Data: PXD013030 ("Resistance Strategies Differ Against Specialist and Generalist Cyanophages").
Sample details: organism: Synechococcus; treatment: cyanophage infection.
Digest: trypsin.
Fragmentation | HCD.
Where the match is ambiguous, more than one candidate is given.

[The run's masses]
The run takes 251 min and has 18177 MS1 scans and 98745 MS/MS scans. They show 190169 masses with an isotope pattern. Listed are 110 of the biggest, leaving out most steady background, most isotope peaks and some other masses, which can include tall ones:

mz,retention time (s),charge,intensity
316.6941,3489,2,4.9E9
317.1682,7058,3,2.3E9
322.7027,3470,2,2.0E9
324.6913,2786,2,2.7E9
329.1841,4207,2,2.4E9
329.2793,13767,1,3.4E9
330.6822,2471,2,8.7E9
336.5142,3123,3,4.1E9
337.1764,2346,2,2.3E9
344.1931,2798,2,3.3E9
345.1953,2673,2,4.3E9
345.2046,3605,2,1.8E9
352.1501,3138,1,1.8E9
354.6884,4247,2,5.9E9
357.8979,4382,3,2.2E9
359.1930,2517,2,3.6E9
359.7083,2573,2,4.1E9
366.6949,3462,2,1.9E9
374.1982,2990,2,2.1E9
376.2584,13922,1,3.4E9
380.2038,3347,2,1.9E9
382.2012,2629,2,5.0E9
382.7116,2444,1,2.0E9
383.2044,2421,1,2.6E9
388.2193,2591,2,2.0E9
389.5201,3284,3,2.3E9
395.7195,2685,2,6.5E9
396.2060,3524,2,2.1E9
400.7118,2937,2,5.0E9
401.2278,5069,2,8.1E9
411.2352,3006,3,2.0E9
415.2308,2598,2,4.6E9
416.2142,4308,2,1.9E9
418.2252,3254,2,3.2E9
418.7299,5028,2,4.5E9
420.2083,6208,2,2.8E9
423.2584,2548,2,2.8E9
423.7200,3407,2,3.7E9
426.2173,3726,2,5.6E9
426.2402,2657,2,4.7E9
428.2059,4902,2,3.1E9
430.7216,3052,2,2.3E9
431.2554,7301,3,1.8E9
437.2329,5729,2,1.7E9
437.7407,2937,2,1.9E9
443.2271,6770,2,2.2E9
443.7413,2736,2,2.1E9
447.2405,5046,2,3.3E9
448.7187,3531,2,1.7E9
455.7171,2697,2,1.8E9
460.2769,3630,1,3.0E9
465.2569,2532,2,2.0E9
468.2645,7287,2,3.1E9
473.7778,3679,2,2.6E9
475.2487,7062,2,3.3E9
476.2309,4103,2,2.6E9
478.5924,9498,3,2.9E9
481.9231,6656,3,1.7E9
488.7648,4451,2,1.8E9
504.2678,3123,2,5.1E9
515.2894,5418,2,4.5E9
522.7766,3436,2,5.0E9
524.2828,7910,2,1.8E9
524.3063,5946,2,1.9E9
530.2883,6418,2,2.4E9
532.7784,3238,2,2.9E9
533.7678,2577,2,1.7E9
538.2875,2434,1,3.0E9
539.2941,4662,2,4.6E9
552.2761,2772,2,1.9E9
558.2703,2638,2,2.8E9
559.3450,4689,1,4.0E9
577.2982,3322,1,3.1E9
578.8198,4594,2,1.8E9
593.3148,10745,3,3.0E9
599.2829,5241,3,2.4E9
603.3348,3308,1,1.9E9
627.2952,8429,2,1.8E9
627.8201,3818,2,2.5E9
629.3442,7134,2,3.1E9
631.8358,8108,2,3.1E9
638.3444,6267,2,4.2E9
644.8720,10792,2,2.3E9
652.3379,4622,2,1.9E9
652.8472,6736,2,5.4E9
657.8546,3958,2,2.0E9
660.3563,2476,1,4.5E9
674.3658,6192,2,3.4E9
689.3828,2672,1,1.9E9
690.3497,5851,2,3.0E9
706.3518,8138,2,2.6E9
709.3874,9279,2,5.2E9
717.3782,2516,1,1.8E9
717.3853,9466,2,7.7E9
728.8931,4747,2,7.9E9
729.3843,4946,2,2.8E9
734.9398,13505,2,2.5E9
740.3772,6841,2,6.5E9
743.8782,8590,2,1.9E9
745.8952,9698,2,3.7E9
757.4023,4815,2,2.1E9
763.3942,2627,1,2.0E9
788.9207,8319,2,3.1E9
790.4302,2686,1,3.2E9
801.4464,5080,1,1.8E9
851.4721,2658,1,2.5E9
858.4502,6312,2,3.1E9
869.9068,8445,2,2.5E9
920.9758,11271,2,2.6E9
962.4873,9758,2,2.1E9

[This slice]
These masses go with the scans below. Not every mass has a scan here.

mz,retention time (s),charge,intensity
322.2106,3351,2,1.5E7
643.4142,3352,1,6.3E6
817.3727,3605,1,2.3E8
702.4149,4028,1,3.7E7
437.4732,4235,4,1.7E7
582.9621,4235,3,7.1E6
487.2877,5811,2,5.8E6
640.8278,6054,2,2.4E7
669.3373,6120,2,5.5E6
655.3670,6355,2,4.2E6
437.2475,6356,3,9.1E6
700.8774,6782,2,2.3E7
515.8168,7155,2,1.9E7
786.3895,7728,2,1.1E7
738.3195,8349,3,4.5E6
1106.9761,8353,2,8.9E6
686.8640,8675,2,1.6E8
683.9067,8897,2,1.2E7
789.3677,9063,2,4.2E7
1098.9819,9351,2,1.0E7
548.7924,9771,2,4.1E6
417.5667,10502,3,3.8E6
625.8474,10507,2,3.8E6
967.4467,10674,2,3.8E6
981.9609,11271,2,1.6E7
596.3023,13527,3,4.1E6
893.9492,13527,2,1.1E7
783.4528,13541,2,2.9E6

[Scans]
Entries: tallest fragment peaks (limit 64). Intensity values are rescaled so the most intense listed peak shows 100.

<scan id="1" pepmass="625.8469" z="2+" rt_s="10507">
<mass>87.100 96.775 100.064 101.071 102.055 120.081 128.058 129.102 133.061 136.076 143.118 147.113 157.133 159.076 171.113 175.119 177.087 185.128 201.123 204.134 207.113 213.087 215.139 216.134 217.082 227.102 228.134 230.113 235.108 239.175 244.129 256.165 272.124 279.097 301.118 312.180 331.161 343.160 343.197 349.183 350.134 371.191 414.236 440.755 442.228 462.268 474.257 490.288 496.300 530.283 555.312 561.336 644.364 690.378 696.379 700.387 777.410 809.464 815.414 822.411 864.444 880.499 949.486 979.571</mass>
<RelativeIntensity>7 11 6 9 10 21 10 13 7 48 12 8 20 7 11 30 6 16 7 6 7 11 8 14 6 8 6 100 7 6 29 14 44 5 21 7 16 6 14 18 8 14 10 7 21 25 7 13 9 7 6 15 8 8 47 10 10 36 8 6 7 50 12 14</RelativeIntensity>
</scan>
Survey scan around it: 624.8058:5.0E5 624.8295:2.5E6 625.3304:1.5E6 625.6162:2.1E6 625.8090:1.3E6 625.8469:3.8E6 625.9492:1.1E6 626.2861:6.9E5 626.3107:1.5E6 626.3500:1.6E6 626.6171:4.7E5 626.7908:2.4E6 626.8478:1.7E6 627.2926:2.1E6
Sequence: N[Deamidated]GVVALAEALHR [firm]
Peak assignments:
102.055 imm E
175.119 y1+
244.129 a3+
256.165 internal GVV
272.124 b3+
312.180 y2+
343.197 a4+
371.191 b4+
414.236 a5+
440.755 y8++
442.228 b5+
490.288 y9++
496.300 y4+
530.283 b11-NH3++
555.312 b6+
696.379 y6+
809.464 y7+
880.499 y8+
979.571 y9+

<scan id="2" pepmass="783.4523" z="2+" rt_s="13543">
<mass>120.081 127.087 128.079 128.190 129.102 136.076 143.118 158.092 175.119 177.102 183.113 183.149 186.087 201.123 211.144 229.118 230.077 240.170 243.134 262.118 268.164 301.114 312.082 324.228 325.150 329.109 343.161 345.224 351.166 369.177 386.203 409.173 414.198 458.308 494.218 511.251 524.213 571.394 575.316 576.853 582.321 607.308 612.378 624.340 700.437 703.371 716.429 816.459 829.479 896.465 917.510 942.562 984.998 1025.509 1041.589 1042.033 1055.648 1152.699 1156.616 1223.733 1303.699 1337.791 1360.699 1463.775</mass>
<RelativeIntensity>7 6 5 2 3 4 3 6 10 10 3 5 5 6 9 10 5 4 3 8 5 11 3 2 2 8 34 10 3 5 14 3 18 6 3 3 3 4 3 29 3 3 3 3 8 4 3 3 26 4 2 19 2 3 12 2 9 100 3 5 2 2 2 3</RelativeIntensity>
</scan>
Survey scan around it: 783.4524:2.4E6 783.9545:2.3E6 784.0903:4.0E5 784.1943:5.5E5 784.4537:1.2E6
Sequence: LDNAPLIEEILGLR [firm]
Peak assignments:
158.092 y1-NH3+
175.119 y1+
183.149 internal PL-CO
186.087 internal NA
201.123 a2+
211.144 internal PL
229.118 b2+
230.077 internal DN
243.134 internal IE
301.114 internal DNA
324.228 internal PLI
325.150 b3-H2O+
343.161 b3+
345.224 y3+
386.203 a4+
414.198 b4+
458.308 y4+
494.218 b5-NH3+
511.251 b5+
571.394 y5+
576.853 y10++
607.308 b6-NH3+
612.378 y11++
624.340 b6+
700.437 y6+
829.479 y7+
942.562 y8+
1055.648 y9+
1152.699 y10+
1223.733 y11+
1337.791 y12+

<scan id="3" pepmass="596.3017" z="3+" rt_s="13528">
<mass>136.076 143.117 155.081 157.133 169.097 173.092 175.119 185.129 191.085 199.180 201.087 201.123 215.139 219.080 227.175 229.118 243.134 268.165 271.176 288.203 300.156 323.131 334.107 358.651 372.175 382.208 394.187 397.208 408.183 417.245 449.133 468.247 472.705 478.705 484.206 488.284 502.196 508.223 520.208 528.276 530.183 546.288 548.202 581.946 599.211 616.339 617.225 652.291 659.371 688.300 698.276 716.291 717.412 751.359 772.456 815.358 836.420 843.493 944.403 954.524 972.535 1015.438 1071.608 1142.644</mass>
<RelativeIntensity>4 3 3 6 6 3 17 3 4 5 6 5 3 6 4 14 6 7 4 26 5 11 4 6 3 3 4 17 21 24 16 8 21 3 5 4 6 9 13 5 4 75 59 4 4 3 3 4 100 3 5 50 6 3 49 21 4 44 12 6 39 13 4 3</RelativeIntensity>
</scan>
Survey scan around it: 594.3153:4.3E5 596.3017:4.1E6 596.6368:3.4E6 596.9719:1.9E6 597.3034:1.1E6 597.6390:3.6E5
Sequence: M[Oxidation]ADDVPAVEALLEELR [firm]
Peak assignments:
155.081 b2-CH4SO+
157.133 internal AL-CO
169.097 internal PA
173.092 internal EA-CO
175.119 y1+
185.129 internal AL
191.085 a2+
199.180 internal LL-CO
201.087 internal EA
201.123 internal VE-CO
215.139 internal LE-CO
219.080 b2+
227.175 internal LL
229.118 internal VE
243.134 internal LE
268.165 internal VPA
271.176 y2-NH3+
288.203 y2+
300.156 internal AVE
334.107 b3+
372.175 internal LEE
397.208 internal PAVE
417.245 y3+
449.133 b4+
468.247 internal PAVEA
484.206 b5-CH4SO+
520.208 a5+
528.276 y4-H2O+
546.288 y4+
548.202 b5+
652.291 b7-CH4SO+
659.371 y5+
688.300 a7+
698.276 b7-H2O+
716.291 b7+
751.359 b8-CH4SO+
772.456 y6+
815.358 b8+
843.493 y7+
944.403 b9+
954.524 y8-H2O+
972.535 y8+
1015.438 b10+
1071.608 y9+
1142.644 y10+

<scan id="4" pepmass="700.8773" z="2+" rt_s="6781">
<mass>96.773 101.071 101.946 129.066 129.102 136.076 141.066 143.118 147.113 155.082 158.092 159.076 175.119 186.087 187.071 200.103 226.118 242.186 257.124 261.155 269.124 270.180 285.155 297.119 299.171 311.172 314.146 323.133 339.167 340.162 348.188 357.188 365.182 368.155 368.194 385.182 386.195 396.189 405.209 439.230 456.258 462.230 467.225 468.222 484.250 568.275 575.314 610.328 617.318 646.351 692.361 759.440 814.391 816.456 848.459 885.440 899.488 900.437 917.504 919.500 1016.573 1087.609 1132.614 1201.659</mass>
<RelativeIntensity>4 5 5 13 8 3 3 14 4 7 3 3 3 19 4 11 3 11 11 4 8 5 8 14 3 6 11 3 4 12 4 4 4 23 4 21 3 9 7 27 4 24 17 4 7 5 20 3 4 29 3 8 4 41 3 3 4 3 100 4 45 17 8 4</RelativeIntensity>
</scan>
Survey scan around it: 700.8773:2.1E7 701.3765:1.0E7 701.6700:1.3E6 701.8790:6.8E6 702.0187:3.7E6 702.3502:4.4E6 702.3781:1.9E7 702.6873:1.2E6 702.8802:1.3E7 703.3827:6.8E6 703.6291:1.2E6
Sequence: GAANAVTGIALGGSNK [firm]
Peak assignments:
101.071 a2+
129.066 b2+
129.102 y1-H2O+
141.066 internal TG-H2O
147.113 y1+
158.092 internal AN-CO
159.076 internal TG
186.087 internal AN
200.103 b3+
257.124 internal AAN
261.155 y2+
285.155 internal NAV
297.119 b4-NH3+
299.171 internal ALGG
314.146 b4+
348.188 y3+
357.188 a5+
368.155 b5-NH3+
385.182 b5+
405.209 y4+
456.258 a6+
462.230 y5+
467.225 b6-NH3+
484.250 b6+
568.275 b7-NH3+
575.314 y6+
646.351 y7+
692.361 precursor-NH3++
759.440 y8+
816.456 y9+
899.488 y10-H2O+
917.504 y10+
1016.573 y11+
1087.609 y12+
1201.659 y13+

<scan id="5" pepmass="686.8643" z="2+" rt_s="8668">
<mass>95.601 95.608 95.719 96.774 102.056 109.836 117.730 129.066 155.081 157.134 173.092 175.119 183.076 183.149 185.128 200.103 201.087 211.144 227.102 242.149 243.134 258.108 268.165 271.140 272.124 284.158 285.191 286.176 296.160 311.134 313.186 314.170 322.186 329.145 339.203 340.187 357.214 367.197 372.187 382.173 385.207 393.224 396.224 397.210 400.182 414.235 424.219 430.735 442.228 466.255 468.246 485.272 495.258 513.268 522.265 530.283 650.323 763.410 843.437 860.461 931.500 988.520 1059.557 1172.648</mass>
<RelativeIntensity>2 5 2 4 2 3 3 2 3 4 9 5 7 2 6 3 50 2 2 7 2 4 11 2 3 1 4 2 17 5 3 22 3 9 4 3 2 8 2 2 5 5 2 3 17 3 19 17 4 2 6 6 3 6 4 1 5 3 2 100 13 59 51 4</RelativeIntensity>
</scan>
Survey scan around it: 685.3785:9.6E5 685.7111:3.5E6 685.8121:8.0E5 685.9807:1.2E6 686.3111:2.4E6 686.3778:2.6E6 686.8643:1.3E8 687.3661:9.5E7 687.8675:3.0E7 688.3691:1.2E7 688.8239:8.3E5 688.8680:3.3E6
Sequence: EAIAGAPLQEAFR [firm]
Peak assignments:
102.056 a1+
129.066 internal AG
157.134 internal AI-CO
173.092 a2+
175.119 y1+
183.076 b2-H2O+
183.149 internal PL-CO
185.128 internal AI
200.103 internal AGA
201.087 b2+
211.144 internal PL
242.149 internal LQ
258.108 internal QE
286.176 a3+
296.160 b3-H2O+
311.134 internal QEA-H2O
313.186 internal AIAG
314.170 b3+
322.186 y2+
329.145 internal QEA
339.203 internal PLQ
357.214 a4+
367.197 b4-H2O+
385.207 b4+
393.224 y3+
414.235 a5+
424.219 b5-H2O+
430.735 y7++
442.228 b5+
466.255 y8++
468.246 internal PLQE
485.272 a6+
495.258 b6-H2O+
513.268 b6+
522.265 y4+
530.283 y10++
650.323 y5+
763.410 y6+
843.437 y7-NH3+
860.461 y7+
931.500 y8+
988.520 y9+
1059.557 y10+
1172.648 y11+

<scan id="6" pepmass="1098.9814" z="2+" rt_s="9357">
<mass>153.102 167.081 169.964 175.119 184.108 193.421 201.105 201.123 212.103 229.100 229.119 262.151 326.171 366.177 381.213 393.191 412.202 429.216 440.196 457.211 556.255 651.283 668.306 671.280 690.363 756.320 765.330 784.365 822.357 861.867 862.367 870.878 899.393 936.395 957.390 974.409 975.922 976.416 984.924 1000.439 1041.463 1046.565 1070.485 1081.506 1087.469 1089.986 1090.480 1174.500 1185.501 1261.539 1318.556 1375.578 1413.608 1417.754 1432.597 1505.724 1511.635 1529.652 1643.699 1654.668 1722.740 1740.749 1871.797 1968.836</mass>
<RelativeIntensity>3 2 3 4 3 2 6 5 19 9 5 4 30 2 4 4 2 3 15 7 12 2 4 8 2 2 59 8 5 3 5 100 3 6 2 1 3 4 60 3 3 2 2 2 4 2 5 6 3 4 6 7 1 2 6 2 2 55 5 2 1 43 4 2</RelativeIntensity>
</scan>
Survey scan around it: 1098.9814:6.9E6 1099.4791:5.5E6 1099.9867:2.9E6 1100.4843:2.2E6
Sequence: DLPMPNPGGGSSSTDIDYMSR [firm]
Peak assignments:
175.119 y1+
184.108 internal PN-CO
201.105 internal PM-CO
201.123 a2+
212.103 internal PN
229.100 internal PM
229.119 b2+
262.151 y2+
326.171 b3+
366.177 internal PNPG
393.191 y3+
429.216 a4+
440.196 internal PMPN
457.211 b4+
556.255 y4+
651.283 b6-NH3+
668.306 b6+
671.280 y5+
756.320 y15-H2O++
765.330 y15++
784.365 y6+
822.357 y16++
861.867 y17-H2O++
862.367 y17-H2O++ isotope
870.878 y17++
899.393 y7+
936.395 y18++
975.922 y19-H2O++
976.416 y19-NH3++
984.924 y19++
1000.439 y8+
1041.463 y20++
1087.469 y9+
1174.500 y10+
1261.539 y11+
1318.556 y12+
1375.578 y13+
1432.597 y14+
1511.635 y15-H2O+
1529.652 y15+
1643.699 y16+
1722.740 y17-H2O+
1740.749 y17+
1871.797 y18+
1968.836 y19+

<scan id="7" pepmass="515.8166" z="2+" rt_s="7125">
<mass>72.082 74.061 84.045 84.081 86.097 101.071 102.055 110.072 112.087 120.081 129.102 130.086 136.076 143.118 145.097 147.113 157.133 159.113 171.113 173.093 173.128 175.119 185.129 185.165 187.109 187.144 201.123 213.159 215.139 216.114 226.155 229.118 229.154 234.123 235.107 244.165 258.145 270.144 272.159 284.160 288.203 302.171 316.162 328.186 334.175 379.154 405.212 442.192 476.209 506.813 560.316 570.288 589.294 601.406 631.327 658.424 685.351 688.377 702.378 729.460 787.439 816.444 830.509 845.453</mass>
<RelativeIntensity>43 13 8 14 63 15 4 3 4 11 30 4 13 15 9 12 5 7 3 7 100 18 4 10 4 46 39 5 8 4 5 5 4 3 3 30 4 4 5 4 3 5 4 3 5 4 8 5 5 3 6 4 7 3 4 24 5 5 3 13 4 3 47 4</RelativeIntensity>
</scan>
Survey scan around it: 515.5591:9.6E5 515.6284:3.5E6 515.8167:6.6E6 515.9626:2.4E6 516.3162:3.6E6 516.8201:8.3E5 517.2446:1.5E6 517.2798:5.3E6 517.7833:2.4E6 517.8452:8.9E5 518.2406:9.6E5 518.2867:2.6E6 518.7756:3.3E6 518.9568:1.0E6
Sequence: TVTAGSILIR [firm]
Peak assignments:
72.082 imm V
74.061 a1+
86.097 imm L/I
112.087 imm R-NH3
145.097 internal TA-CO
173.093 internal TA
173.128 a2+
175.119 y1+
201.123 b2+
258.145 internal GSI
272.159 internal VTA
284.160 b3-H2O+
288.203 y2+
302.171 b3+
506.813 precursor-H2O++
601.406 y5+
658.424 y6+
729.460 y7+
830.509 y8+

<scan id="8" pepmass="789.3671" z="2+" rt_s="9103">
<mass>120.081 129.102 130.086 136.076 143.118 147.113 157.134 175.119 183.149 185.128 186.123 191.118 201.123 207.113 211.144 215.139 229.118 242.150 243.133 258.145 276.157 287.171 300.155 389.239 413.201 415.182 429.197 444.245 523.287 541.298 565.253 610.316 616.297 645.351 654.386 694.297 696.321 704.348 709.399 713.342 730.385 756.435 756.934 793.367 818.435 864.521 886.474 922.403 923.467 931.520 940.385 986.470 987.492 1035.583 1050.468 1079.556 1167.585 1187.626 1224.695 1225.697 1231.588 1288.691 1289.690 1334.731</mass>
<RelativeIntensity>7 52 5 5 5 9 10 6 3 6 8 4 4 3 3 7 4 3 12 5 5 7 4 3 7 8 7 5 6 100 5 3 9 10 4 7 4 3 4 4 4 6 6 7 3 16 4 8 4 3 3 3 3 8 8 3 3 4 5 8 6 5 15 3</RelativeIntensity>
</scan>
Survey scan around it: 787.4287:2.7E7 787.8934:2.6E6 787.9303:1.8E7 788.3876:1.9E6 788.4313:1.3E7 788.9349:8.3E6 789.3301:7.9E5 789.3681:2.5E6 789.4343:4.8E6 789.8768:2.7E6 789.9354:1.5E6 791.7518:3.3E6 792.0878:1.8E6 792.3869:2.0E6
Sequence: AIDDLQEVEWM[Oxidation]GR [good]
Peak assignments:
157.134 a2+
175.119 y1+
185.128 b2+
300.155 b3+
415.182 b4+
565.253 y4+
694.297 y5+
793.367 y6+
922.403 y7+
986.470 y8-CH4SO+
1050.468 y8+

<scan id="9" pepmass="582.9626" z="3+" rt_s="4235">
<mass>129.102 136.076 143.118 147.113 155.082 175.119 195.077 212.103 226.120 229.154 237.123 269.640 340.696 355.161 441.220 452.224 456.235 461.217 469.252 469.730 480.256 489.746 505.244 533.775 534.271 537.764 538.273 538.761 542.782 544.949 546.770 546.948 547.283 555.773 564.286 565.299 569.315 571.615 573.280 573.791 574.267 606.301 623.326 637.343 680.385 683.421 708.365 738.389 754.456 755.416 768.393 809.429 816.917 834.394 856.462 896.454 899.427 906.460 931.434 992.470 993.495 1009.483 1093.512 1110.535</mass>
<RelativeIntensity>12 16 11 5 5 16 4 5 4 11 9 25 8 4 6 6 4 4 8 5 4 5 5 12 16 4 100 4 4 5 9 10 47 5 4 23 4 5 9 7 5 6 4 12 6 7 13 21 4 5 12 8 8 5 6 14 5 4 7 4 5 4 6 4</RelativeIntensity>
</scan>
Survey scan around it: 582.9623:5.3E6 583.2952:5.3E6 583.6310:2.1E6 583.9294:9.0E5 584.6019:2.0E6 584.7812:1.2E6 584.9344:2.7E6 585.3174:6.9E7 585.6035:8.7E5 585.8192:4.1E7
Sequence: NPTRPGPMSATVPHER [firm]
Peak assignments:
155.082 internal PG
175.119 y1+
195.077 b2-NH3+
212.103 b2+
269.640 y4++
441.220 y3+
452.224 b4-NH3+
461.217 b9-NH3++
469.252 b4+
469.730 b9++
505.244 b10++
538.273 y4+
544.949 y15+++
546.770 b11-H2O++
555.773 b11++
606.301 b6-NH3+
623.326 b6+
637.343 y5+
738.389 y6+
768.393 y14++
809.429 y7+
816.917 y15++
834.394 b8-NH3+
896.454 y8+
992.470 b10-NH3+
1009.483 b10+
1093.512 b11-NH3+
1110.535 b11+

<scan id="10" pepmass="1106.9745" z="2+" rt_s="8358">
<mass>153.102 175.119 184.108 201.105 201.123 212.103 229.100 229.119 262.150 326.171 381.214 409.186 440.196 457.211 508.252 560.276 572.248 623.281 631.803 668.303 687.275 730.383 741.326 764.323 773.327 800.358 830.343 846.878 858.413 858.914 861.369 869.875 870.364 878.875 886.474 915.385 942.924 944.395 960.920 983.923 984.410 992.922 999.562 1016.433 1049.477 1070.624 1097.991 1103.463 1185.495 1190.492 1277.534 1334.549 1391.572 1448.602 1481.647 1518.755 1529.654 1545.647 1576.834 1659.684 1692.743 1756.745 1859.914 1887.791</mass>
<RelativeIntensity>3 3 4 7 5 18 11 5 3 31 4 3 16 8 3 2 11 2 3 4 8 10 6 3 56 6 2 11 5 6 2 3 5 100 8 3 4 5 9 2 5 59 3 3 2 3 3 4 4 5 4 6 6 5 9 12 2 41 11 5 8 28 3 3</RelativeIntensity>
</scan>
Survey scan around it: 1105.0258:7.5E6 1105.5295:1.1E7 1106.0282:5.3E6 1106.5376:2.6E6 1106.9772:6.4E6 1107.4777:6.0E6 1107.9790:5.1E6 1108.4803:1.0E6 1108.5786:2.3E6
Compared with scan 6, the neutral mass is about 15.99 Da heavier. Shared peaks include scan 6's b2+, b3+, b4+, b6+, y1+ and y2+. Moved by the same mass: that scan's y3+ to 409.186, y4+ to 572.248, y5+ to 687.275, y6+ to 800.358, y7+ to 915.385.
Sequence: DLPMPNPGGGSSSTDIDYM[Oxidation]SR [firm]
Peak assignments:
175.119 y1+
184.108 internal PN-CO
201.105 internal PM-CO
201.123 a2+
212.103 internal PN
229.100 internal PM
229.119 b2+
262.150 y2+
326.171 b3+
409.186 y3+
440.196 internal PMPN
457.211 b4+
508.252 y4-CH4SO+
572.248 y4+
623.281 y5-CH4SO+
668.303 b6+
687.275 y5+
741.326 y15-CH4SO++
764.323 y15-H2O++
773.327 y15++
800.358 y6+
830.343 y16++
846.878 y17-CH4SO++
869.875 y17-H2O++
870.364 y17-NH3++
878.875 y17++
915.385 y7+
944.395 y18++
960.920 y19-CH4SO++
983.923 y19-H2O++
984.410 y19-NH3++
992.922 y19++
1016.433 y8+
1103.463 y9+
1190.492 y10+
1277.534 y11+
1334.549 y12+
1391.572 y13+
1448.602 y14+
1481.647 y15-CH4SO+
1545.647 y15+
1659.684 y16+
1692.743 y17-CH4SO+
1756.745 y17+
1887.791 y18+

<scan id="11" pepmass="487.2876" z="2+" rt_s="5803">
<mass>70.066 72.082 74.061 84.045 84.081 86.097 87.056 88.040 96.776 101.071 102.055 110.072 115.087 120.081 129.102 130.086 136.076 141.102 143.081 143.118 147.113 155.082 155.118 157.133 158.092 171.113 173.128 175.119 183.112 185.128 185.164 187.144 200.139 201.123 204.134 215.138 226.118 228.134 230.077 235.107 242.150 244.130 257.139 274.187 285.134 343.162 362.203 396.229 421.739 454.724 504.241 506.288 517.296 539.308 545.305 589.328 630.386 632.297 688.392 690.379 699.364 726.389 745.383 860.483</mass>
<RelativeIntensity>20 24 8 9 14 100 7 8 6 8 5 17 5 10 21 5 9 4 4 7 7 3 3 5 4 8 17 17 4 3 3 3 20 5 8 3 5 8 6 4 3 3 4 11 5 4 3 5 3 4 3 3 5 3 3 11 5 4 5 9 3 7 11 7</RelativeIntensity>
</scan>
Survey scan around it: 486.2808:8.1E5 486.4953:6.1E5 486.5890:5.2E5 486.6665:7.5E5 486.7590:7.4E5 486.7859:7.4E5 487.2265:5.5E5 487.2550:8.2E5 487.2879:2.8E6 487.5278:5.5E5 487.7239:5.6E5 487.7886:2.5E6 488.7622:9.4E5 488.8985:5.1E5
Sequence: IGLTGGIASGK [firm]
Peak assignments:
74.061 imm T
84.081 imm K-NH3
86.097 imm L/I
129.102 y1-H2O+
130.086 y1-NH3+
143.118 a2+
147.113 y1+
171.113 b2+
204.134 y2+
228.134 internal GGI
242.150 internal GIA
362.203 y4+
421.739 y10-H2O++
589.328 y7+
690.379 y8+
860.483 y10+

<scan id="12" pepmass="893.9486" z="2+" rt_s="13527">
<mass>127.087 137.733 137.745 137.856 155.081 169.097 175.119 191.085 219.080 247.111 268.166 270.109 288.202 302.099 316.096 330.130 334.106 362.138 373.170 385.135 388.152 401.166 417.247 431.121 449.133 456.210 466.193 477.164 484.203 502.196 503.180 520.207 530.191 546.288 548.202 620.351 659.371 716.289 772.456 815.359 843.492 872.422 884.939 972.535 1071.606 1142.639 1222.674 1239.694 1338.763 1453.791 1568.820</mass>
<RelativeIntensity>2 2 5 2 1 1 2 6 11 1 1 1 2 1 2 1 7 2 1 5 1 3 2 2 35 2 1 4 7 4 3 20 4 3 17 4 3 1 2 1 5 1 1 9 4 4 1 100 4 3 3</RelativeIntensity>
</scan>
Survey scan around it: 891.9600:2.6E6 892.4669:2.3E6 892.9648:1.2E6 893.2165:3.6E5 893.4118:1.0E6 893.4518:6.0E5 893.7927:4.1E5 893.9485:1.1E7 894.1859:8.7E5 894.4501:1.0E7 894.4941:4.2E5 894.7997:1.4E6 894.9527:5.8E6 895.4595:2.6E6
The same neutral mass as scan 3, at another charge and at about the same time. The peaks in common include that scan's y3+, y4+, y5+, y6+, y7+, y8+, y9+ and y10+.
Sequence: M[Oxidation]ADDVPAVEALLEELR [firm]
Peak assignments:
155.081 b2-CH4SO+
169.097 internal PA
175.119 y1+
191.085 a2+
219.080 b2+
268.166 internal VPA
270.109 b3-CH4SO+
288.202 y2+
302.099 internal ADD
316.096 b3-H2O+
330.130 internal DDV
334.106 b3+
385.135 b4-CH4SO+
401.166 internal ADDV
417.247 y3+
431.121 b4-H2O+
449.133 b4+
484.203 b5-CH4SO+
520.207 a5+
530.191 b5-H2O+
546.288 y4+
548.202 b5+
620.351 y11++
659.371 y5+
716.289 b7+
772.456 y6+
815.359 b8+
843.492 y7+
884.939 precursor-H2O++
972.535 y8+
1071.606 y9+
1142.639 y10+
1222.674 y11-NH3+
1239.694 y11+
1338.763 y12+
1453.791 y13+
1568.820 y14+

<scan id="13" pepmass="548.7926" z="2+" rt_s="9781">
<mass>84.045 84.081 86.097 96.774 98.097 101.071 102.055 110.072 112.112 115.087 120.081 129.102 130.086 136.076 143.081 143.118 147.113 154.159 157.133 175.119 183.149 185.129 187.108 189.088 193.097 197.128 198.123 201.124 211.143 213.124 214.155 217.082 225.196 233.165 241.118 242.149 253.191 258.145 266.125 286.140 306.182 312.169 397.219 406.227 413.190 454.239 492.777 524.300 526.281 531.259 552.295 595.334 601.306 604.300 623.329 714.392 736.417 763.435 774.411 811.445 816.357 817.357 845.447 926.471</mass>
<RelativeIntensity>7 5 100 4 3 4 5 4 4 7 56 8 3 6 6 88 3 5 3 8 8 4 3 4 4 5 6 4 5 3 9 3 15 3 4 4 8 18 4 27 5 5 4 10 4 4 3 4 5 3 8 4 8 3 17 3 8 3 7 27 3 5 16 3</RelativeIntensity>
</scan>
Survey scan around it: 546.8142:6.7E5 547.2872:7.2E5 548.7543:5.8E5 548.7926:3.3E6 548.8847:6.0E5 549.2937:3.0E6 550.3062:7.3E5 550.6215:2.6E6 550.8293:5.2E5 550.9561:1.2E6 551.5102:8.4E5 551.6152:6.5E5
Sequence: [Carbamidomethyl]-LDPLFGHALG [good]
Peak assignments:
86.097 imm L/I
110.072 imm H
120.081 imm F
143.118 a1+
157.133 internal AL-CO
183.149 internal PL-CO
185.129 internal AL
211.143 internal PL
242.149 y3-H2O+
258.145 a2+
266.125 internal GHA
286.140 b2+
397.219 y4+
406.227 y8++
413.190 internal FGHA
454.239 y5+
552.295 internal PLFGH
601.306 y6+
623.329 internal PLFGHA
714.392 y7+
811.445 y8+
926.471 y9+

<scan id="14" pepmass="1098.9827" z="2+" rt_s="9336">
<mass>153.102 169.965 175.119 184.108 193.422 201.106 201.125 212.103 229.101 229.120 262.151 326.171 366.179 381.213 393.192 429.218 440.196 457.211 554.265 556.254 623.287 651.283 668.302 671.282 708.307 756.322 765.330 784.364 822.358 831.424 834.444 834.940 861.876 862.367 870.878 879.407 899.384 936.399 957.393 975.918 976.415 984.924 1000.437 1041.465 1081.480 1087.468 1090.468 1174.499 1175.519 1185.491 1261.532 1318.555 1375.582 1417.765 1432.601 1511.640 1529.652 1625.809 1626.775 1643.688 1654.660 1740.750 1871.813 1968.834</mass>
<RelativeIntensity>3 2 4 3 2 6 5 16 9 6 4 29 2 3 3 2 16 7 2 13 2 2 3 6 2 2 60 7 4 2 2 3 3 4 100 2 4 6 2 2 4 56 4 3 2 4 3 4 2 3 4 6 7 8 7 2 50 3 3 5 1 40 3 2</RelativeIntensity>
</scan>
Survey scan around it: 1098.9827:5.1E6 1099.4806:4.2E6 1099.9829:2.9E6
The same precursor as scan 6 and at about the same time. Recurring here: that scan's y16+, y16++, y17+, y17++, y18++, y19+, y19++ and y20++.
Sequence: DLPMPNPGGGSSSTDIDYMSR [firm]
Peak assignments:
175.119 y1+
184.108 internal PN-CO
201.106 internal PM-CO
201.125 a2+
212.103 internal PN
229.101 internal PM
229.120 b2+
262.151 y2+
326.171 b3+
366.179 internal PNPG
393.192 y3+
429.218 a4+
440.196 internal PMPN
457.211 b4+
554.265 b5+
556.254 y4+
651.283 b6-NH3+
668.302 b6+
671.282 y5+
756.322 y15-H2O++
765.330 y15++
784.364 y6+
822.358 y16++
861.876 y17-H2O++
862.367 b9-NH3+
870.878 y17++
879.407 b9+
899.384 y7+
936.399 y18++
975.918 y19-H2O++
976.415 y19-NH3++
984.924 y19++
1000.437 y8+
1041.465 y20++
1087.468 y9+
1090.468 precursor-NH3++
1174.499 y10+
1261.532 y11+
1318.555 y12+
1375.582 y13+
1432.601 y14+
1511.640 y15-H2O+
1529.652 y15+
1643.688 y16+
1740.750 y17+
1968.834 y19+

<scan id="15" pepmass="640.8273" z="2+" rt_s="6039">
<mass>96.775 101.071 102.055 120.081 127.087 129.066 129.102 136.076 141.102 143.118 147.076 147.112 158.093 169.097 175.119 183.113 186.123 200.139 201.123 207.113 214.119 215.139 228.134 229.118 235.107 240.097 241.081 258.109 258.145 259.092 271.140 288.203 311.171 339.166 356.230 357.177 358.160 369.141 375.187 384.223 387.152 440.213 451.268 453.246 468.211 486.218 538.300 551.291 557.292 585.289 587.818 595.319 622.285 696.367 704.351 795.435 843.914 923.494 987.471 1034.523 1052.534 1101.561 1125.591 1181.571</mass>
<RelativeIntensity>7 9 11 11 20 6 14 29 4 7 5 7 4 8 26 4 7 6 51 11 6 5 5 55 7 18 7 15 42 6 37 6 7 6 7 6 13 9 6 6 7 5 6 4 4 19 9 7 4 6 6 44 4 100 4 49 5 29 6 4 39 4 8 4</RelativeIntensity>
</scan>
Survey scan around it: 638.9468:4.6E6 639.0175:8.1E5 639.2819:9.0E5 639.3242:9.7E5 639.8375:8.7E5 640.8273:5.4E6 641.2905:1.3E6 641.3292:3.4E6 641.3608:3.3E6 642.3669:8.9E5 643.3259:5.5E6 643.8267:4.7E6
Sequence: VEEQVTGSYLR [firm]
Peak assignments:
101.071 imm Q
102.055 imm E
136.076 imm Y
158.093 y1-NH3+
175.119 y1+
200.139 internal QV-CO
201.123 a2+
228.134 internal QV
229.118 b2+
240.097 internal EQ-H2O
241.081 internal EE-H2O
258.109 internal EQ
258.145 internal VTG
259.092 internal EE
288.203 y2+
339.166 internal EQV-H2O
357.177 internal EQV
358.160 b3+
369.141 internal EEQ-H2O
387.152 internal EEQ
451.268 y3+
453.246 y8-H2O++
468.211 b4-H2O+
486.218 b4+
538.300 y4+
557.292 a5+
585.289 b5+
595.319 y5+
696.367 y6+
795.435 y7+
923.494 y8+
1034.523 y9-H2O+
1052.534 y9+
1181.571 y10+

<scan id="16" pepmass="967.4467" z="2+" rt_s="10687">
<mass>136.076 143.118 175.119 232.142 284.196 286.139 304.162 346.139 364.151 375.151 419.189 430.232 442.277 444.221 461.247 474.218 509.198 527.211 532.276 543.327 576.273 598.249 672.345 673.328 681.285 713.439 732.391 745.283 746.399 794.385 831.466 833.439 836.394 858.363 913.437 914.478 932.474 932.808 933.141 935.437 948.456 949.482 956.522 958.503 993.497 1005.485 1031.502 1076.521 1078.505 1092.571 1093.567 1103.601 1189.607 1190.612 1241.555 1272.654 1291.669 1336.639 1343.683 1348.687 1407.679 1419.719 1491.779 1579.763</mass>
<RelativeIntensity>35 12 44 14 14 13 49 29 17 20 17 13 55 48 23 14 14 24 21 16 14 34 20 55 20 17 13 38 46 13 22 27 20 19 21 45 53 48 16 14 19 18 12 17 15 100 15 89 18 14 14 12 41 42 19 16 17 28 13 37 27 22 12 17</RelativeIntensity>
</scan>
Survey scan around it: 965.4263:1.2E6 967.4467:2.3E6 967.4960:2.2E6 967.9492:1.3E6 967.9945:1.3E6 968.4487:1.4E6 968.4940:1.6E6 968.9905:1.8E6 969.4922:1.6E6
Sequence: YS[Formyl]TYAMLAGDTSILDER [tentative]; or YST[Formyl]YAMLAGDTSILDER [speculative]; or [Formyl]-YSTYAMLAGDTSILDER [speculative]
Peak assignments for the first candidate:
136.076 imm Y
175.119 y1+
304.162 y2+
419.189 y3+
532.276 y4+
732.391 y6+
745.283 b6+
833.439 y7+
858.363 b7+
948.456 y8+
1005.485 y9+
1076.521 y10+
1189.607 y11+
1190.612 y11+ isotope

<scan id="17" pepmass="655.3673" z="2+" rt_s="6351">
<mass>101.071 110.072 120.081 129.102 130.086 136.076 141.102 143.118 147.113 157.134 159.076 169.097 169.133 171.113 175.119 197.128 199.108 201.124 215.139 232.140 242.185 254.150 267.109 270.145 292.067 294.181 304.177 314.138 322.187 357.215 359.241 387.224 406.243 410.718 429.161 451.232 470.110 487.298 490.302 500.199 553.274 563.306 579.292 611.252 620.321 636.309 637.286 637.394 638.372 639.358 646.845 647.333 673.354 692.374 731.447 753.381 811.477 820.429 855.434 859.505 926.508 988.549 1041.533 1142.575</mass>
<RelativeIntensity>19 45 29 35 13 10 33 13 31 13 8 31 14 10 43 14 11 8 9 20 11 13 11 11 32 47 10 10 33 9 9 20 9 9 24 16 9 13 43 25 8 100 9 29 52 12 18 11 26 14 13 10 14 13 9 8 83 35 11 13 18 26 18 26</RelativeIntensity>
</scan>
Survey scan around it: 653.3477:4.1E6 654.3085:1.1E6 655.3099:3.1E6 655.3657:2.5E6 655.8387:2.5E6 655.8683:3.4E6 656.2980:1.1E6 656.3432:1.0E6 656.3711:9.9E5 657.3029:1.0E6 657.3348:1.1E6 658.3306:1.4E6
Sequence: ALHEQLQPVFK [firm]
Peak assignments:
101.071 imm Q
110.072 imm H
120.081 imm F
129.102 y1-H2O+
130.086 y1-NH3+
147.113 y1+
157.134 a2+
294.181 y2+
304.177 b3-H2O+
322.187 b3+
410.718 b7++
451.232 b4+
490.302 y4+
563.306 y9++
579.292 b5+
692.374 b6+
731.447 y6+
820.429 b7+
859.505 y7+
988.549 y8+

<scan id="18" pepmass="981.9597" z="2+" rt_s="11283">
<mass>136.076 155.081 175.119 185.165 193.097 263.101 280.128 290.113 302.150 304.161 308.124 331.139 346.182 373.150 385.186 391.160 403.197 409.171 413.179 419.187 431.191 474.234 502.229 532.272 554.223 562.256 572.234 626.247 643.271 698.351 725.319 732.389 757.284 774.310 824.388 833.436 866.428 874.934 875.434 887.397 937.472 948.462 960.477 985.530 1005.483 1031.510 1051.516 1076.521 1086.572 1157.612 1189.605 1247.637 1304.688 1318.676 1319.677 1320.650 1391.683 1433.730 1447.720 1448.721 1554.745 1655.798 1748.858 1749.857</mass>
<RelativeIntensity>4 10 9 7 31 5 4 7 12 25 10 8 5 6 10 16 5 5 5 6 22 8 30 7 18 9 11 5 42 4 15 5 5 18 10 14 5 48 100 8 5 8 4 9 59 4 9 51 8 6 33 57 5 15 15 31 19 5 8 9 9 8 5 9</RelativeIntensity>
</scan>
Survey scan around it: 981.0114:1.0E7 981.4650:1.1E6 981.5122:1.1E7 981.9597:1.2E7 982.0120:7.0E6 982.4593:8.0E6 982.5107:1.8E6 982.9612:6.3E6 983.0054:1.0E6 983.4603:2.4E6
Sequence: [Carbamidomethyl]-YSTYAMLAGDTSILDER [fair]
Peak assignments:
136.076 imm Y
175.119 y1+
193.097 a1+
280.128 a2+
290.113 b2-H2O+
304.161 y2+
308.124 b2+
391.160 b3-H2O+
409.171 b3+
419.187 y3+
532.272 y4+
554.223 b4-H2O+
572.234 b4+
643.271 b5+
732.389 y6+
774.310 b6+
833.436 y7+
887.397 b7+
948.462 y8+
1005.483 y9+
1076.521 y10+
1189.605 y11+
1320.650 y12+
1391.683 y13+
1554.745 y14+
1655.798 y15+

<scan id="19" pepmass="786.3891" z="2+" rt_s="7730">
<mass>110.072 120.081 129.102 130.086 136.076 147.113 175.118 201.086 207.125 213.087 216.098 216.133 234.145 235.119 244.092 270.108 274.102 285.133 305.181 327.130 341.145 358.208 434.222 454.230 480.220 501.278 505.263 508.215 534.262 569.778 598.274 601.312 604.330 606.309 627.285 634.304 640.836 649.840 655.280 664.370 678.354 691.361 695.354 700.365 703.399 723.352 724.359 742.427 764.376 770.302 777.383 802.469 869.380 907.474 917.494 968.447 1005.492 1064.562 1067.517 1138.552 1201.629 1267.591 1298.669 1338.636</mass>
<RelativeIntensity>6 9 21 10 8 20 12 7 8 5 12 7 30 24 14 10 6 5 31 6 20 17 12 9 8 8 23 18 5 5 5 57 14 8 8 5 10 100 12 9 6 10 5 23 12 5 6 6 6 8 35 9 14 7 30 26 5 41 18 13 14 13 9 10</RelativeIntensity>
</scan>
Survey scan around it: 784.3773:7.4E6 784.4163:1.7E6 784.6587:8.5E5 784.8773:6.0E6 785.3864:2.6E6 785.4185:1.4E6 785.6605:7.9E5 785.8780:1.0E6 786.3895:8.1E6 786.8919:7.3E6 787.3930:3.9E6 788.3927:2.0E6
Sequence: GDTPHFDVVVAEASK [firm]
Peak assignments:
110.072 imm H
120.081 imm F
129.102 y1-H2O+
130.086 y1-NH3+
147.113 y1+
201.086 internal AE
207.125 internal PH-CO
216.133 y2-H2O+
234.145 y2+
235.119 internal PH
274.102 b3+
285.133 internal HF
305.181 y3+
434.222 y4+
480.220 a5+
505.263 y5+
508.215 b5+
534.262 b10++
569.778 b11++
601.312 y11++
604.330 y6+
627.285 a6+
634.304 b12++
640.836 y12-H2O++
649.840 y12++
655.280 b6+
691.361 y13-H2O++
695.354 internal PHFDVV
700.365 y13++
703.399 y7+
770.302 b7+
777.383 precursor-H2O++
802.469 y8+
869.380 b8+
917.494 y9+
968.447 b9+
1064.562 y10+
1067.517 b10+
1138.552 b11+
1201.629 y11+
1267.591 b12+
1298.669 y12+
1338.636 b13+

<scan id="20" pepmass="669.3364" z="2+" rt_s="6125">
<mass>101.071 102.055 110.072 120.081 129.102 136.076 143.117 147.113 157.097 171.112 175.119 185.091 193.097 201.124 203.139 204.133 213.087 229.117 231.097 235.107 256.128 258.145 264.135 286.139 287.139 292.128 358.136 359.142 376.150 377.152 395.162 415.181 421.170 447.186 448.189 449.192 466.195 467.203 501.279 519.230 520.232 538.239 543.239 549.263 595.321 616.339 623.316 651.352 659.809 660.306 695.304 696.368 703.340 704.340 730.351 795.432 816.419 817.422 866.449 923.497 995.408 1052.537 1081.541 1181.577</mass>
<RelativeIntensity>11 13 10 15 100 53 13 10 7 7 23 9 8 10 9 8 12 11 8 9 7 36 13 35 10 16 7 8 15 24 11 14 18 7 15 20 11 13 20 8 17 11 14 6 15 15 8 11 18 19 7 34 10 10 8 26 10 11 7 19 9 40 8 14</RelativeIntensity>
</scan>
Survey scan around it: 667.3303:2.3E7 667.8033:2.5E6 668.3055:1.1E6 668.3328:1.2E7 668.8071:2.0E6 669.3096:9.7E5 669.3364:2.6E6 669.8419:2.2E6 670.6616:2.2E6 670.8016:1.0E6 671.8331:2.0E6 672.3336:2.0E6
Relative to scan 15, the neutral mass is about 57.02 Da heavier. The peaks in common include scan 15's y1+, y5+, y6+, y7+, y8+, y9+ and y10+. Moved by the same mass: that scan's b2+ to 286.139, b3+ to 415.181, b4+ to 543.239.
Sequence: [Carbamidomethyl]-VEEQVTGSYLR [good]
Peak assignments:
101.071 imm Q
102.055 imm E
129.102 a1+
136.076 imm Y
157.097 b1+
175.119 y1+
201.124 internal VT
258.145 a2+
286.139 b2+
415.181 b3+
543.239 b4+
595.321 y5+
696.368 y6+
795.432 y7+
923.497 y8+
1052.537 y9+
1181.577 y10+

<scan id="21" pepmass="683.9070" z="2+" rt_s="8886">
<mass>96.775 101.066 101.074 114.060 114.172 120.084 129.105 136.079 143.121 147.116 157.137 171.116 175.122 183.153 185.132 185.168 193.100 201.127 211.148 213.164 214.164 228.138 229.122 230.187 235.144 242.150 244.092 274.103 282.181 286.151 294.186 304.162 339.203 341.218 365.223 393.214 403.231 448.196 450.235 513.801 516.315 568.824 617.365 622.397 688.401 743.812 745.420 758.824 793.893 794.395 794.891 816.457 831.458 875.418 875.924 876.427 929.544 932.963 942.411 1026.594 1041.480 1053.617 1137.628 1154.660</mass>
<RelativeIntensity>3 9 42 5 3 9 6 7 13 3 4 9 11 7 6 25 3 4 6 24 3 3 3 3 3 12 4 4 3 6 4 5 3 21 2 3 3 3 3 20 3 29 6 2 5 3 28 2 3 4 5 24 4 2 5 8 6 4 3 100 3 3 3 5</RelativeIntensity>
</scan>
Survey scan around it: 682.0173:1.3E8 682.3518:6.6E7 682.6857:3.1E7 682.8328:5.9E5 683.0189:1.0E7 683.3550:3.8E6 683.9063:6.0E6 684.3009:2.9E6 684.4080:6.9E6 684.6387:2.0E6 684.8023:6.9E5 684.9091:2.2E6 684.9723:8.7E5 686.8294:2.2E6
Sequence: VLQPLAGATLVER [firm]
Peak assignments:
175.122 y1+
185.168 a2+
213.164 b2+
242.150 internal LQ
282.181 internal PLA
286.151 y2-H2O+
304.162 y2+
339.203 internal LQP
341.218 b3+
403.231 y3+
513.801 y10++
516.315 y4+
568.824 y11-H2O++
617.365 y5+
622.397 b6+
688.401 y6+
745.420 y7+
816.457 y8+
929.544 y9+
1026.594 y10+
1137.628 y11-NH3+
1154.660 y11+

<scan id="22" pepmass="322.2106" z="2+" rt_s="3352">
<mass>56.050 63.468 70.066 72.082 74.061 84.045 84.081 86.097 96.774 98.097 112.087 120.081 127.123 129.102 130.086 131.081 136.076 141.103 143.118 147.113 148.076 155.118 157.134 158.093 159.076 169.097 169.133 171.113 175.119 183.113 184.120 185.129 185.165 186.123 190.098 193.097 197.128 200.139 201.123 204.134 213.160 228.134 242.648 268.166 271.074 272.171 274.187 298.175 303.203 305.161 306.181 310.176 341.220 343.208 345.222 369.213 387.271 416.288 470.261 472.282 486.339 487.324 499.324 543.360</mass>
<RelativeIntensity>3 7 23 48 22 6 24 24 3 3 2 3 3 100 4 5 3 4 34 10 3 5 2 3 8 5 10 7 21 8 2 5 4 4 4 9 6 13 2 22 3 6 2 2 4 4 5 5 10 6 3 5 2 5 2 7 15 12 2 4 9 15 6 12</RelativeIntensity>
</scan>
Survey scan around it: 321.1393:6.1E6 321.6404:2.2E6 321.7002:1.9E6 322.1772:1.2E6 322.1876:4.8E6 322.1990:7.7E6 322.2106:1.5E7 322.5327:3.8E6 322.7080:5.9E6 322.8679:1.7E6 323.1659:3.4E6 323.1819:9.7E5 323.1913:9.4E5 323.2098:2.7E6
Sequence: IGGLVGK [good]
Peak assignments:
72.082 imm V
84.081 imm K-NH3
86.097 imm L/I
129.102 y1-H2O+
130.086 y1-NH3+
143.118 a2+
147.113 y1+
171.113 b2+
186.123 y2-H2O+
200.139 a3+
204.134 y2+
228.134 b3+
303.203 y3+
341.220 b4+
416.288 y4+

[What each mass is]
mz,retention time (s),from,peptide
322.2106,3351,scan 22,IGGLVGK
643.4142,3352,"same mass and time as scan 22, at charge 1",IGGLVGK
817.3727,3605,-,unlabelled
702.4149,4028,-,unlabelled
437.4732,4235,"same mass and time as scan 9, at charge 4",NPTRPGPMSATVPHER
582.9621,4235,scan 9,NPTRPGPMSATVPHER
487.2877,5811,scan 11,IGLTGGIASGK
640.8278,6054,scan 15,VEEQVTGSYLR
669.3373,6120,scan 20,[Carbamidomethyl]-VEEQVTGSYLR
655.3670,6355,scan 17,ALHEQLQPVFK
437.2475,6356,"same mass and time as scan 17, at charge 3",ALHEQLQPVFK
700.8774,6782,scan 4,GAANAVTGIALGGSNK
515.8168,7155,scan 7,TVTAGSILIR
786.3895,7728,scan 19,GDTPHFDVVVAEASK
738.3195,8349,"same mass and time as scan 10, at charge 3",DLPMPNPGGGSSSTDIDYM[Oxidation]SR
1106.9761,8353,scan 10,DLPMPNPGGGSSSTDIDYM[Oxidation]SR
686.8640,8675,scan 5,EAIAGAPLQEAFR
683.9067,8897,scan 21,VLQPLAGATLVER
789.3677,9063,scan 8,AIDDLQEVEWM[Oxidation]GR
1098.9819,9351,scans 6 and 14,DLPMPNPGGGSSSTDIDYMSR
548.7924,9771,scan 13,[Carbamidomethyl]-LDPLFGHALG
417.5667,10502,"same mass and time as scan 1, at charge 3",N[Deamidated]GVVALAEALHR
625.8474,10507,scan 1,N[Deamidated]GVVALAEALHR
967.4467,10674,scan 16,YS[Formyl]TYAMLAGDTSILDER (site uncertain)
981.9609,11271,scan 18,[Carbamidomethyl]-YSTYAMLAGDTSILDER (uncertain)
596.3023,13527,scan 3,M[Oxidation]ADDVPAVEALLEELR
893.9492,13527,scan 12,M[Oxidation]ADDVPAVEALLEELR
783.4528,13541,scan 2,LDNAPLIEEILGLR